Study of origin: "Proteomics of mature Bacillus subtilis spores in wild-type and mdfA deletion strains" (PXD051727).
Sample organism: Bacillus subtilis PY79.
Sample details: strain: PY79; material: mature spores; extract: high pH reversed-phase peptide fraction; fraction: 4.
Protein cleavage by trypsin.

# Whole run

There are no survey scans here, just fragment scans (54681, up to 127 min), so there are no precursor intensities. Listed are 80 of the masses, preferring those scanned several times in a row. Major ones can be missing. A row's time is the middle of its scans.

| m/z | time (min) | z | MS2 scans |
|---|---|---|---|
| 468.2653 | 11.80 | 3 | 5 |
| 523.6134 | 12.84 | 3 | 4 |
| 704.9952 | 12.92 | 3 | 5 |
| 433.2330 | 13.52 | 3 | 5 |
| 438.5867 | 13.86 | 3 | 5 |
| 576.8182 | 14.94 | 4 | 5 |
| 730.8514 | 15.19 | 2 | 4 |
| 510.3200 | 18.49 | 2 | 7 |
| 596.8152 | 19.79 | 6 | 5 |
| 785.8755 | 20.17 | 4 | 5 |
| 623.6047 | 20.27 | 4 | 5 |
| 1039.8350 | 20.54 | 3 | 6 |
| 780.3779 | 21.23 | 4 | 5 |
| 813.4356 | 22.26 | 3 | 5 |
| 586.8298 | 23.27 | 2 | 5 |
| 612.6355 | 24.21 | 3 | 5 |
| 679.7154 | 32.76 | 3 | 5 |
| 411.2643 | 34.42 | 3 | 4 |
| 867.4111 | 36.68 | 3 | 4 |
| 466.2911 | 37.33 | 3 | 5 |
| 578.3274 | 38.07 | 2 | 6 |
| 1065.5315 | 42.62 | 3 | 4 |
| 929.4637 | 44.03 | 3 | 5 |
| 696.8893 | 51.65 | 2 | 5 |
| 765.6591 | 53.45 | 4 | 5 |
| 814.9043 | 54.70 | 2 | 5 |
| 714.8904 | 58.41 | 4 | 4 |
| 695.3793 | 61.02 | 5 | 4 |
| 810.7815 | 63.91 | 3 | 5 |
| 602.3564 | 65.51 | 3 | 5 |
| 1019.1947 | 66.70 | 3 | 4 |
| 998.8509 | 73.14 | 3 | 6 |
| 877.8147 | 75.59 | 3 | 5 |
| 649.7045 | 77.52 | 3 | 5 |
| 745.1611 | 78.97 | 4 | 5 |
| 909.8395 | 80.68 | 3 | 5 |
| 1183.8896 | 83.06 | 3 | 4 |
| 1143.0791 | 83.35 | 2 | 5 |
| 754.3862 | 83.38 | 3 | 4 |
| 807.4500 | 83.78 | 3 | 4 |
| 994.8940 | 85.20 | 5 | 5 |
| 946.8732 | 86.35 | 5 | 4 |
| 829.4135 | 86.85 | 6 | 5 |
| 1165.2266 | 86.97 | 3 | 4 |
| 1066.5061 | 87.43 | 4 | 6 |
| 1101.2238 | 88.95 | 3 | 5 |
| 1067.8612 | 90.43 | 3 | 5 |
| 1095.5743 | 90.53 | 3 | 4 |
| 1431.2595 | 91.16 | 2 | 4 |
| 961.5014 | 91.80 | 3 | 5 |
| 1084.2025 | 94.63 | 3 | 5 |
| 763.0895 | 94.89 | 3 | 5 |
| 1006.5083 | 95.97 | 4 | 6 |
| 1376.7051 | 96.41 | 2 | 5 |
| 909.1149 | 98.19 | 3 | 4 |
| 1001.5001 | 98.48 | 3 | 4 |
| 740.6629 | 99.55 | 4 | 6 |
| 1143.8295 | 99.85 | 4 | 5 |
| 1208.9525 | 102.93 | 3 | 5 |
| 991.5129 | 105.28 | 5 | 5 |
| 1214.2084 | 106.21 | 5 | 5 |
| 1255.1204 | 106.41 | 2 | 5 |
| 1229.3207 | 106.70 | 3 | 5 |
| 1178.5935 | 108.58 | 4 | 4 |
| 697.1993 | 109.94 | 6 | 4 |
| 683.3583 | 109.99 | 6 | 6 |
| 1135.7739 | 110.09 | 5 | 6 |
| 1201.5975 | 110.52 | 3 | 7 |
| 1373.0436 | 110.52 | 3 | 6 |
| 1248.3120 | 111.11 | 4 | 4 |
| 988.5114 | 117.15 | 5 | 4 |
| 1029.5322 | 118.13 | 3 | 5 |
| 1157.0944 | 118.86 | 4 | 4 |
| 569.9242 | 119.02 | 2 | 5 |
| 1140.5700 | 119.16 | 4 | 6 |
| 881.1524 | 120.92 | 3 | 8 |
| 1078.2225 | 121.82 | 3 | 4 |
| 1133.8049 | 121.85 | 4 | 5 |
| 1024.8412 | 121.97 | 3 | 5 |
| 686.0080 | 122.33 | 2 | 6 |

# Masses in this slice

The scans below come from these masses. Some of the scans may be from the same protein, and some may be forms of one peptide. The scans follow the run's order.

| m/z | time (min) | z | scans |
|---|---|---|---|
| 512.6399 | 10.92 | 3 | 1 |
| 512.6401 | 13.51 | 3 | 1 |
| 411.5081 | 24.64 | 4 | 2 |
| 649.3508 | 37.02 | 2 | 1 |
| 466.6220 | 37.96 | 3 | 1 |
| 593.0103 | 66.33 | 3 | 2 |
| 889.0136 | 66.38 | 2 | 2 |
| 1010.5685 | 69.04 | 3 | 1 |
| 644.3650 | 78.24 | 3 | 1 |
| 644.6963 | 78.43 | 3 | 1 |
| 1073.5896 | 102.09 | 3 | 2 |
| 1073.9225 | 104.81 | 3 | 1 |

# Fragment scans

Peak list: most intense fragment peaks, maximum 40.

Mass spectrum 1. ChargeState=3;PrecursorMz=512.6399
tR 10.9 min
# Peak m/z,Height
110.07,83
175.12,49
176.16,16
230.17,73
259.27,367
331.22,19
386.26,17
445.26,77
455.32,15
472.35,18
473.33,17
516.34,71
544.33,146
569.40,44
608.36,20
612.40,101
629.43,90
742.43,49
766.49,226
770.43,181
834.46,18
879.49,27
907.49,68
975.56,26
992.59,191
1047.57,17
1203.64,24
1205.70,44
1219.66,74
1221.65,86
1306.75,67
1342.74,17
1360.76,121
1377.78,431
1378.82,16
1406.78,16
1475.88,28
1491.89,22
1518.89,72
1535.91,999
Annotation: 175.12 (y1 +R); 629.43 (y3 +PK(tmt)); 766.49 (y4 +H); 992.59 (y6 +PE); 1205.70 (y8 +NV); 331.22 (b1 +(tmt)-T); 445.26 (b2 +N); 544.33 (b3 +V); 770.43 (b5 +PE); 907.49 (b6 +H); 612.40 (y3-NH3); 975.56 (y6-NH3); 516.34 (a3); 742.43 (a5); 879.49 (a6); 1535.91 (precursor); 110.07 (Imm-H); 230.17 (cleaved tag)
Assignment: (tmt)-TNVPEHPK(tmt)R
ID confidence: 99%
Protein: Putative ABC transporter substrate-binding lipoprotein YhfQ (yhfQ, C0SP94)

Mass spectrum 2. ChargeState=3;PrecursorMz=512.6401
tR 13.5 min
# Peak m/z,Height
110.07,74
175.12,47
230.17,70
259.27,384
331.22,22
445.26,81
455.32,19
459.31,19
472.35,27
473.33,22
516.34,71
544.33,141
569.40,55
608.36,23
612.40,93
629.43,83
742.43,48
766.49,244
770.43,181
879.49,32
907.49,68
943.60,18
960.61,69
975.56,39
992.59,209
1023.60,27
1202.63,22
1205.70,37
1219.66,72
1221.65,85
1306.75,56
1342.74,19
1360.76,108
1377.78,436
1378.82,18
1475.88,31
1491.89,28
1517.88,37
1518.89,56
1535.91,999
The same precursor as scan 1, but 3 min later. The peaks in common include that scan's b3, b5, b6, y1, y3, y4, y6 and y8.
Annotation: 175.12 (y1 +R); 629.43 (y3 +PK(tmt)); 766.49 (y4 +H); 992.59 (y6 +PE); 1205.70 (y8 +NV); 331.22 (b1 +(tmt)-T); 445.26 (b2 +N); 544.33 (b3 +V); 770.43 (b5 +PE); 907.49 (b6 +H); 612.40 (y3-NH3); 975.56 (y6-NH3); 516.34 (a3); 742.43 (a5); 879.49 (a6); 1535.91 (precursor); 110.07 (Imm-H); 230.17 (cleaved tag)
Assignment: (tmt)-TNVPEHPK(tmt)R
ID confidence: 99%
Protein: Putative ABC transporter substrate-binding lipoprotein YhfQ (yhfQ, C0SP94)

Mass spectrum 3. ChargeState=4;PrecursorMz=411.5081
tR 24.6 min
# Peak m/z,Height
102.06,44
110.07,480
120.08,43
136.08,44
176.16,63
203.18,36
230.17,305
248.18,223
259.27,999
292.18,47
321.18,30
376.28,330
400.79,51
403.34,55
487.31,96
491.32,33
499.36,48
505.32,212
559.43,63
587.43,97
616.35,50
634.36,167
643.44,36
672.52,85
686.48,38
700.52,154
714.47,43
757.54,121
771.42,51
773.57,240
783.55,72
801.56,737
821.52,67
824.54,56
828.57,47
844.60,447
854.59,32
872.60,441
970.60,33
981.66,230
Annotation: 376.28 (y1 +K(tmt)); 505.32 (y2 +E); 634.36 (y3 +E); 771.42 (y4 +H); 587.43 (b1 +(tmt)-K(tmt)); 700.52 (b2 +L); 801.56 (b3 +T); 872.60 (b4 +A); 487.31 (y2-H2O); 616.35 (y3-H2O); 783.55 (b3-H2O); 854.59 (b4-H2O); 559.43 (a1); 672.52 (a2); 773.57 (a3); 844.60 (a4); 102.06 (Imm-E); 110.07 (Imm-H); 230.17 (cleaved tag)
Assignment: (tmt)-K(tmt)LTAHEEK(tmt)
ID confidence: 99%
Protein: Putative ABC transporter substrate-binding lipoprotein YhfQ (yhfQ, C0SP94)

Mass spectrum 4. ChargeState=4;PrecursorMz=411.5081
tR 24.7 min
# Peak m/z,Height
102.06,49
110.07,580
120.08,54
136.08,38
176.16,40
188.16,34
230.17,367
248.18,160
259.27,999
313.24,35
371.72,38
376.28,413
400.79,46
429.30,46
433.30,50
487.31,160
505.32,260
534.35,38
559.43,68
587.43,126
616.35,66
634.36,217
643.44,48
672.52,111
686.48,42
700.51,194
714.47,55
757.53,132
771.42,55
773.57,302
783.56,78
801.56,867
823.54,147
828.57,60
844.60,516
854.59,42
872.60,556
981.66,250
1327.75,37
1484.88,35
The same precursor as scan 3 and at about the same time. Shared peaks include scan 3's b1, b2, b3, b4, y1, y2, y3 and y4.
Annotation: 376.28 (y1 +K(tmt)); 505.32 (y2 +E); 634.36 (y3 +E); 771.42 (y4 +H); 587.43 (b1 +(tmt)-K(tmt)); 700.51 (b2 +L); 801.56 (b3 +T); 872.60 (b4 +A); 487.31 (y2-H2O); 616.35 (y3-H2O); 783.56 (b3-H2O); 854.59 (b4-H2O); 559.43 (a1); 672.52 (a2); 773.57 (a3); 844.60 (a4); 102.06 (Imm-E); 110.07 (Imm-H); 230.17 (cleaved tag)
Assignment: (tmt)-K(tmt)LTAHEEK(tmt)
ID confidence: 99%
Protein: Putative ABC transporter substrate-binding lipoprotein YhfQ (yhfQ, C0SP94)

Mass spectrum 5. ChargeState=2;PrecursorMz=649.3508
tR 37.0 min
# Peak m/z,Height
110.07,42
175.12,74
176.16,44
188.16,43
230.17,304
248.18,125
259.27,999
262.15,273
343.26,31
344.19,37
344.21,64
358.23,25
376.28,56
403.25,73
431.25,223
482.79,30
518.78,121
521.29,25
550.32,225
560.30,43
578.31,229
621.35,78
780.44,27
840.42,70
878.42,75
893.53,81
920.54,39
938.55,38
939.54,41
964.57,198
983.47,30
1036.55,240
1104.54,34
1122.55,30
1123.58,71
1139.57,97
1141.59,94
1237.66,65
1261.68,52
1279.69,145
Annotation: 175.12 (y1 +R); 840.42 (y8); 343.26 (b1 +(tmt)-I); 1123.58 (b9); 230.17 (cleaved tag)
Assignment: (tmt)-IDGYTSVGTR
ID confidence: 90%
Protein: Putative ABC transporter substrate-binding lipoprotein YhfQ (yhfQ, C0SP94)

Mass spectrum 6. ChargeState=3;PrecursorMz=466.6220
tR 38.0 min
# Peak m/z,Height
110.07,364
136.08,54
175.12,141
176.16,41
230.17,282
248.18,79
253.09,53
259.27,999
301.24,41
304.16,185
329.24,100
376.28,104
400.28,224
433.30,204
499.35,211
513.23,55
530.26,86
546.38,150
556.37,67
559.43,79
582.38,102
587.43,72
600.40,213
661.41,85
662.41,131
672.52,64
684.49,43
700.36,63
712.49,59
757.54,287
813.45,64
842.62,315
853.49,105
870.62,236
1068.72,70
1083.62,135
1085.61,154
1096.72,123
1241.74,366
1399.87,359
Annotation: 376.28 (y1 +K(tmt)); 433.30 (y2 +G); 546.38 (y3 +L); 661.41 (y4 +D); 329.24 (b1 +(tmt)-V); 400.28 (b2 +A); 499.35 (b3 +V); 600.40 (b4 +T); 582.38 (b4-H2O); 301.24 (a1); 110.07 (Imm-H); 230.17 (cleaved tag)
Assignment: (tmt)-VAVTHDLGK(tmt)
ID confidence: 99%
Protein: Putative ABC transporter substrate-binding lipoprotein YhfQ (yhfQ, C0SP94)

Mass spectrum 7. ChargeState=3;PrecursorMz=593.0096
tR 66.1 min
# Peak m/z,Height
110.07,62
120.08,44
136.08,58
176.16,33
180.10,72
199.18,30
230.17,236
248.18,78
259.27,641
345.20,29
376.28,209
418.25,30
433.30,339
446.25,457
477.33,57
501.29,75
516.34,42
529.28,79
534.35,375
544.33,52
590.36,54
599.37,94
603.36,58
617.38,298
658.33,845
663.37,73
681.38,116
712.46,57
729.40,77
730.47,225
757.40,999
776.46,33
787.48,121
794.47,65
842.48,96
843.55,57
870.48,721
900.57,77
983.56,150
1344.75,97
Annotation: 376.28 (y1 +K(tmt)); 433.30 (y2 +G); 534.35 (y3 +T); 681.38 (y4 +M(ox)); 794.47 (y5 +L); 446.25 (b2 +(tmt)-TD); 658.33 (b4 +PD); 757.40 (b5 +V); 870.48 (b6 +I); 983.56 (b7 +I); 516.34 (y3-H2O); 617.38 (y4-CH4SO); 663.37 (y4-H2O); 730.47 (y5-CH4SO); 776.46 (y5-H2O); 843.55 (y6-CH4SO); 418.25 (a2); 729.40 (a5); 842.48 (a6); 230.17 (cleaved tag)
Assignment: (tmt)-TDPDVIILM(ox)TGK(tmt)
ID confidence: 99%
Protein: Putative ABC transporter substrate-binding lipoprotein YhfQ (yhfQ, C0SP94)

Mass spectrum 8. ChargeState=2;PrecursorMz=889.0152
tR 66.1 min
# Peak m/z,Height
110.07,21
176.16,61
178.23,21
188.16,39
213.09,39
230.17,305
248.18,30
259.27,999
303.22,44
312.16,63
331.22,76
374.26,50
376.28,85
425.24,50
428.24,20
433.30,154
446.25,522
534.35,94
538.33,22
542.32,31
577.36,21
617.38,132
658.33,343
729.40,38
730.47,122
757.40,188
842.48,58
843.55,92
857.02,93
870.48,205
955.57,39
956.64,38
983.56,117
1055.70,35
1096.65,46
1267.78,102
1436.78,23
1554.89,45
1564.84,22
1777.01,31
Same neutral mass as scan 7, at another charge and at about the same time. Shared peaks include that scan's b2, b4, b5, b6, b7, y1, y2 and y3.
Annotation: 376.28 (y1 +K(tmt)); 433.30 (y2 +G); 534.35 (y3 +T); 331.22 (b1 +(tmt)-T); 446.25 (b2 +D); 658.33 (b4 +PD); 757.40 (b5 +V); 870.48 (b6 +I); 983.56 (b7 +I); 1096.65 (b8 +L); 617.38 (y4-CH4SO); 730.47 (y5-CH4SO); 843.55 (y6-CH4SO); 956.64 (y7-CH4SO); 1055.70 (y8-CH4SO); 1267.78 (y10-CH4SO); 428.24 (b2-H2O); 303.22 (a1); 729.40 (a5); 842.48 (a6); 955.57 (a7); 857.02 (precursor-CH4SO 2+); 1777.01 (precursor); 213.09 (internal DP); 312.16 (internal PDV); 425.24 (internal PDVI); 538.33 (internal PDVII); 230.17 (cleaved tag)
Assignment: (tmt)-TDPDVIILM(ox)TGK(tmt)
ID confidence: 99%
Protein: Putative ABC transporter substrate-binding lipoprotein YhfQ (yhfQ, C0SP94)

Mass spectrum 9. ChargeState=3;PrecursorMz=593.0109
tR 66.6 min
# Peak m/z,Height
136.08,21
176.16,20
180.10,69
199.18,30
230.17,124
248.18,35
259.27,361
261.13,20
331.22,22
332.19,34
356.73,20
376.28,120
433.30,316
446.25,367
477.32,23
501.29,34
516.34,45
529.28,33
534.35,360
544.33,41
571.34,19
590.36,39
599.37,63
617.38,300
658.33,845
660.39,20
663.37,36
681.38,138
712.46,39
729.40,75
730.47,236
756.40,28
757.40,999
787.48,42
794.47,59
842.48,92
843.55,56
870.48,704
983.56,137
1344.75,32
Same precursor as scan 7. The peaks in common include that scan's b5, b6, b7, y1, y2, y3, y4 and y5.
Annotation: 376.28 (y1 +K(tmt)); 433.30 (y2 +G); 534.35 (y3 +T); 681.38 (y4 +M(ox)); 794.47 (y5 +L); 331.22 (b1 +(tmt)-T); 446.25 (b2 +D); 658.33 (b4 +PD); 757.40 (b5 +V); 870.48 (b6 +I); 983.56 (b7 +I); 516.34 (y3-H2O); 617.38 (y4-CH4SO); 663.37 (y4-H2O); 332.19 (y4-H2O 2+); 730.47 (y5-CH4SO); 843.55 (y6-CH4SO); 729.40 (a5); 842.48 (a6); 261.13 (internal LM(ox)); 230.17 (cleaved tag)
Assignment: (tmt)-TDPDVIILM(ox)TGK(tmt)
ID confidence: 99%
Protein: Putative ABC transporter substrate-binding lipoprotein YhfQ (yhfQ, C0SP94)

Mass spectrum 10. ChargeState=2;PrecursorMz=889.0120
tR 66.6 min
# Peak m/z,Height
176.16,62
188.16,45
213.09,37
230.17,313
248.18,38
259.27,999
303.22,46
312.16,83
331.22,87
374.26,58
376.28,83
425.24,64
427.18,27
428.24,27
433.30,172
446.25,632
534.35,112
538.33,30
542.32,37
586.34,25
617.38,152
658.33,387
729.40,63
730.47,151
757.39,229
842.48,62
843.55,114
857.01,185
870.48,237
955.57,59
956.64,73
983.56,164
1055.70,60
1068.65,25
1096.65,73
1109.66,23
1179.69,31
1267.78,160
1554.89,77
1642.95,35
Same neutral mass as scan 9, in a different charge state and at about the same time. The peaks in common include scan 9's b2, b4, b5, b6, b7, y1, y2 and y3.
Annotation: 376.28 (y1 +K(tmt)); 433.30 (y2 +G); 534.35 (y3 +T); 331.22 (b1 +(tmt)-T); 446.25 (b2 +D); 658.33 (b4 +PD); 757.39 (b5 +V); 870.48 (b6 +I); 983.56 (b7 +I); 1096.65 (b8 +L); 617.38 (y4-CH4SO); 730.47 (y5-CH4SO); 843.55 (y6-CH4SO); 956.64 (y7-CH4SO); 1055.70 (y8-CH4SO); 1267.78 (y10-CH4SO); 428.24 (b2-H2O); 1179.69 (b9-CH4SO); 303.22 (a1); 729.40 (a5); 842.48 (a6); 955.57 (a7); 1068.65 (a8); 857.01 (precursor-CH4SO 2+); 213.09 (internal DP); 312.16 (internal PDV); 425.24 (internal PDVI); 427.18 (internal DPDV); 538.33 (internal PDVII); 230.17 (cleaved tag)
Assignment: (tmt)-TDPDVIILM(ox)TGK(tmt)
ID confidence: 99%
Protein: Putative ABC transporter substrate-binding lipoprotein YhfQ (yhfQ, C0SP94)

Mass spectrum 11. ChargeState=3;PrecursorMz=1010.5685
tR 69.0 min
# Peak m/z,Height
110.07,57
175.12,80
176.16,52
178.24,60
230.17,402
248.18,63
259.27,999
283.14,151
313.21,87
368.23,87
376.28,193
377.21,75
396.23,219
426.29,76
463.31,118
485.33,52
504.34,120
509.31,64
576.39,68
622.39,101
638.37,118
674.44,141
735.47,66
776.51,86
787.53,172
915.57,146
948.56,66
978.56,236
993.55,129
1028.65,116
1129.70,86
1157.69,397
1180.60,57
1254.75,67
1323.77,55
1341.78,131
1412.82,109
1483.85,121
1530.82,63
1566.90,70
Annotation: 376.28 (y1 +K(tmt)); 504.34 (y2 +Q); 674.44 (y4 +GI); 787.53 (y5 +L); 915.57 (b4); 1028.65 (b5 +L); 1157.69 (b6 +E); 1254.75 (b7 +P); 1341.78 (b8 +S); 1412.82 (b9 +A); 1483.85 (b10 +A); 1323.77 (b8-H2O); 1566.90 (b11-H2O); 1129.70 (a6); 230.17 (cleaved tag)
Assignment: (tmt)-AK(tmt)QELEPSAATTEEAN(deam)ILGIQK(tmt)
ID confidence: 70%
Alternative assignments: (tmt)-AK(tmt)QELEPSAATTEEANILGIQK(tmt) with an M+1 precursor - 20%
Protein: HTH-type transcriptional repressor NagR (nagR, O34817)

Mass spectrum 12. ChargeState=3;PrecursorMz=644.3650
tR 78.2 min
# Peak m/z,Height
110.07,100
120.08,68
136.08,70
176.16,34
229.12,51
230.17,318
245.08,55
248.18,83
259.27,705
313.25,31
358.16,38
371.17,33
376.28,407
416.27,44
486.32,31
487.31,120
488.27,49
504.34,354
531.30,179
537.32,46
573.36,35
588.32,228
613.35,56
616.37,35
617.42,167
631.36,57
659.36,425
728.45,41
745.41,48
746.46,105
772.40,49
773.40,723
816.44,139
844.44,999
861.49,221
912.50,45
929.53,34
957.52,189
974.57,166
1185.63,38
Annotation: 376.28 (y1 +K(tmt)); 504.34 (y2 +Q); 617.42 (y3 +L); 746.46 (y4 +E); 861.49 (y5 +D); 974.57 (y6 +L); 416.27 (b2 +(tmt)-SV); 531.30 (b3 +D); 588.32 (b4 +G); 659.36 (b5 +A); 773.40 (b6 +N); 844.44 (b7 +A); 957.52 (b8 +I); 1185.63 (b10 +LD); 486.32 (y2-H2O); 487.31 (y2-NH3); 728.45 (y4-H2O); 631.36 (a5); 745.41 (a6); 816.44 (a7); 929.53 (a8); 229.12 (internal LD); 245.08 (internal DE); 358.16 (internal LDE); 230.17 (cleaved tag)
Assignment: (tmt)-SVDGANAILDELQK(tmt)
ID confidence: 99%
Protein: Putative ABC transporter substrate-binding lipoprotein YhfQ (yhfQ, C0SP94)

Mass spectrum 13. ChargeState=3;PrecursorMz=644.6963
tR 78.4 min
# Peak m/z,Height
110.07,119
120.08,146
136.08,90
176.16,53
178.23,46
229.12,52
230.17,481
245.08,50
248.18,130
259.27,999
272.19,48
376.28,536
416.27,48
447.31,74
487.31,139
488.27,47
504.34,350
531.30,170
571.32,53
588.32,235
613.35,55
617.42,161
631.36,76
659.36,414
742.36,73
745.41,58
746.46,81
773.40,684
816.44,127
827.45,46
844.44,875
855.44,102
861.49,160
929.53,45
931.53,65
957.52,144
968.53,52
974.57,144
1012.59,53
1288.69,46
Annotation: 376.28 (y1 +K(tmt)); 504.34 (y2 +Q); 617.42 (y3 +L); 746.46 (y4 +E); 861.49 (y5 +D); 974.57 (y6 +L); 416.27 (b2 +(tmt)-SV); 531.30 (b3 +D); 588.32 (b4 +G); 659.36 (b5 +A); 773.40 (b6 +N); 844.44 (b7 +A); 957.52 (b8 +I); 487.31 (y2-NH3); 631.36 (a5); 745.41 (a6); 816.44 (a7); 929.53 (a8); 229.12 (internal LD); 245.08 (internal DE); 230.17 (cleaved tag)
Assignment: (tmt)-SVDGANAILDELQK(tmt) with an M+1 precursor
ID confidence: 90%
Protein: Putative ABC transporter substrate-binding lipoprotein YhfQ (yhfQ, C0SP94)

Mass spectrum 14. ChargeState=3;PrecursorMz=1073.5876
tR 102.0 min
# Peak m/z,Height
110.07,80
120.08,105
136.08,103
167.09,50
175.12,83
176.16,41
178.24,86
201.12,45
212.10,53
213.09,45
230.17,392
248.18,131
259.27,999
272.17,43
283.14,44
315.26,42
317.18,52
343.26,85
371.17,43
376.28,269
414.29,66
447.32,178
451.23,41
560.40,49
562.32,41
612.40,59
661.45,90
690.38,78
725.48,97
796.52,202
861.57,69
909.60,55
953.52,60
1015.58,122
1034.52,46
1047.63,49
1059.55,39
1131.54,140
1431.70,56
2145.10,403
Annotation: 376.28 (y1 +K(tmt)); 447.32 (y2 +A); 560.40 (y3 +I); 661.45 (y4 +T); 861.57 (y6 +SL); 1047.63 (y8 +DA); 343.26 (b1 +(tmt)-I); 414.29 (b2 +A); 612.40 (b4 +PT); 725.48 (b5 +I); 796.52 (b6 +A); 909.60 (b7 +L); 315.26 (a1); 136.08 (Imm-Y); 230.17 (cleaved tag)
Assignment: (tmt)-IAPTIALNNLN(deam)ADYQDTIDASLTIAK(tmt)
ID confidence: 30%
Alternative assignments: (tmt)-IAPTIALNN(deam)LNADYQDTIDASLTIAK(tmt) - 25%; (tmt)-IAPTIALN(deam)NLNADYQDTIDASLTIAK(tmt) - 20%; (tmt)-IAPTIALNNLNADYQ(deam)DTIDASLTIAK(tmt) - 5%
Protein: Putative ABC transporter substrate-binding lipoprotein YhfQ (yhfQ, C0SP94)

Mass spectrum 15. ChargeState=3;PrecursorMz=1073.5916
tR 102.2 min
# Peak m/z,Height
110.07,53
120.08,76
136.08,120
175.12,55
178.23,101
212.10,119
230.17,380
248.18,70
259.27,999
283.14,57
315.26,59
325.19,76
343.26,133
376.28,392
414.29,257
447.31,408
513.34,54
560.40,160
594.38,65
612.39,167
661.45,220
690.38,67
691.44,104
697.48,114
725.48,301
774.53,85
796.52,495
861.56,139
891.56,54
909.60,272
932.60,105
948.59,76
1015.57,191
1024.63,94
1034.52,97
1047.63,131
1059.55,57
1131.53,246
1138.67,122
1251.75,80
Annotation: 376.28 (y1 +K(tmt)); 447.31 (y2 +A); 560.40 (y3 +I); 661.45 (y4 +T); 774.53 (y5 +L); 861.56 (y6 +S); 932.60 (y7 +A); 1047.63 (y8 +D); 343.26 (b1 +(tmt)-I); 414.29 (b2 +A); 612.39 (b4 +PT); 725.48 (b5 +I); 796.52 (b6 +A); 909.60 (b7 +L); 1024.63 (b8 +N(deam)); 1138.67 (b9 +N); 1251.75 (b10 +L); 594.38 (b4-H2O); 315.26 (a1); 697.48 (a5); 136.08 (Imm-Y); 230.17 (cleaved tag)
Assignment: (tmt)-IAPTIALN(deam)NLNADYQDTIDASLTIAK(tmt)
ID confidence: 95%
Protein: Putative ABC transporter substrate-binding lipoprotein YhfQ (yhfQ, C0SP94)

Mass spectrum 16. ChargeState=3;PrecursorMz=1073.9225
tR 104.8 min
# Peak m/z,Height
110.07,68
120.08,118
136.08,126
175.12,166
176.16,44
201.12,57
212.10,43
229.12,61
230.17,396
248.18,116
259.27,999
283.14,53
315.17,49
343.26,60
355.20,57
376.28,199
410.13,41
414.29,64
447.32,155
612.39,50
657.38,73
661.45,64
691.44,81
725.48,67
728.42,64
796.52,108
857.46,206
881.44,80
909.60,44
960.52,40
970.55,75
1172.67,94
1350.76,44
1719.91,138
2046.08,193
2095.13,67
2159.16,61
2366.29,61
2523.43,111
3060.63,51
Annotation: 376.28 (y1 +K(tmt)); 447.32 (y2 +A); 661.45 (y4 +TI); 343.26 (b1 +(tmt)-I); 414.29 (b2 +A); 612.39 (b4 +PT); 725.48 (b5 +I); 796.52 (b6 +A); 909.60 (b7 +L); 136.08 (Imm-Y); 230.17 (cleaved tag)
Assignment: (tmt)-IAPTIALNNLN(deam)ADYQDTIDASLTIAK(tmt) with an M+1 precursor
ID confidence: 40%
Alternative assignments: (tmt)-IAPTIALN(deam)NLNADYQDTIDASLTIAK(tmt) with an M+1 precursor - 25%; (tmt)-IAPTIALNN(deam)LN(deam)ADYQDTIDASLTIAK(tmt) - 5%; (tmt)-IAPTIALN(deam)NLN(deam)ADYQDTIDASLTIAK(tmt) - 5%
Protein: Putative ABC transporter substrate-binding lipoprotein YhfQ (yhfQ, C0SP94), if the peptide is right

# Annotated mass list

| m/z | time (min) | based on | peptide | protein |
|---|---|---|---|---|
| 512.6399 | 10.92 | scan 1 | (tmt)-TNVPEHPK(tmt)R | yhfQ |
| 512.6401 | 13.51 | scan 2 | (tmt)-TNVPEHPK(tmt)R | yhfQ |
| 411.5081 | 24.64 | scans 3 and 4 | (tmt)-K(tmt)LTAHEEK(tmt) | yhfQ |
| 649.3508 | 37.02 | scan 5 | (tmt)-IDGYTSVGTR | yhfQ |
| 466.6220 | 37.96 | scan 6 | (tmt)-VAVTHDLGK(tmt) | yhfQ |
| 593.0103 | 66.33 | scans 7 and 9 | (tmt)-TDPDVIILM(ox)TGK(tmt) | yhfQ |
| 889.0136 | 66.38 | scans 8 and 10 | (tmt)-TDPDVIILM(ox)TGK(tmt) | yhfQ |
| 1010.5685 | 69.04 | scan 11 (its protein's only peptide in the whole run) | (tmt)-AK(tmt)QELEPSAATTEEAN(deam)ILGIQK(tmt) (uncertain) | nagR (rests on one peptide) |
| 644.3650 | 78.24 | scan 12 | (tmt)-SVDGANAILDELQK(tmt) | yhfQ |
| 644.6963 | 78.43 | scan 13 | (tmt)-SVDGANAILDELQK(tmt) with an M+1 precursor | yhfQ |
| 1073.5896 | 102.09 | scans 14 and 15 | (tmt)-IAPTIALN(deam)NLNADYQDTIDASLTIAK(tmt) | yhfQ |
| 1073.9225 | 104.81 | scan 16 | (tmt)-IAPTIALNNLN(deam)ADYQDTIDASLTIAK(tmt) with an M+1 precursor (only a guess) | yhfQ, if the peptide is right |

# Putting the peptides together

- Scans 1, 2, 3, 4, 5, 6, 7, 8, 9, 10, 12, 13, 14 and 15: 7 peptides of Putative ABC transporter substrate-binding lipoprotein YhfQ (yhfQ, C0SP94). These scans cover residues 34-51, 91-100, 133-158, 169-176, 250-261 and 303-316 of its 323 residues. Scan 16 may belong here too.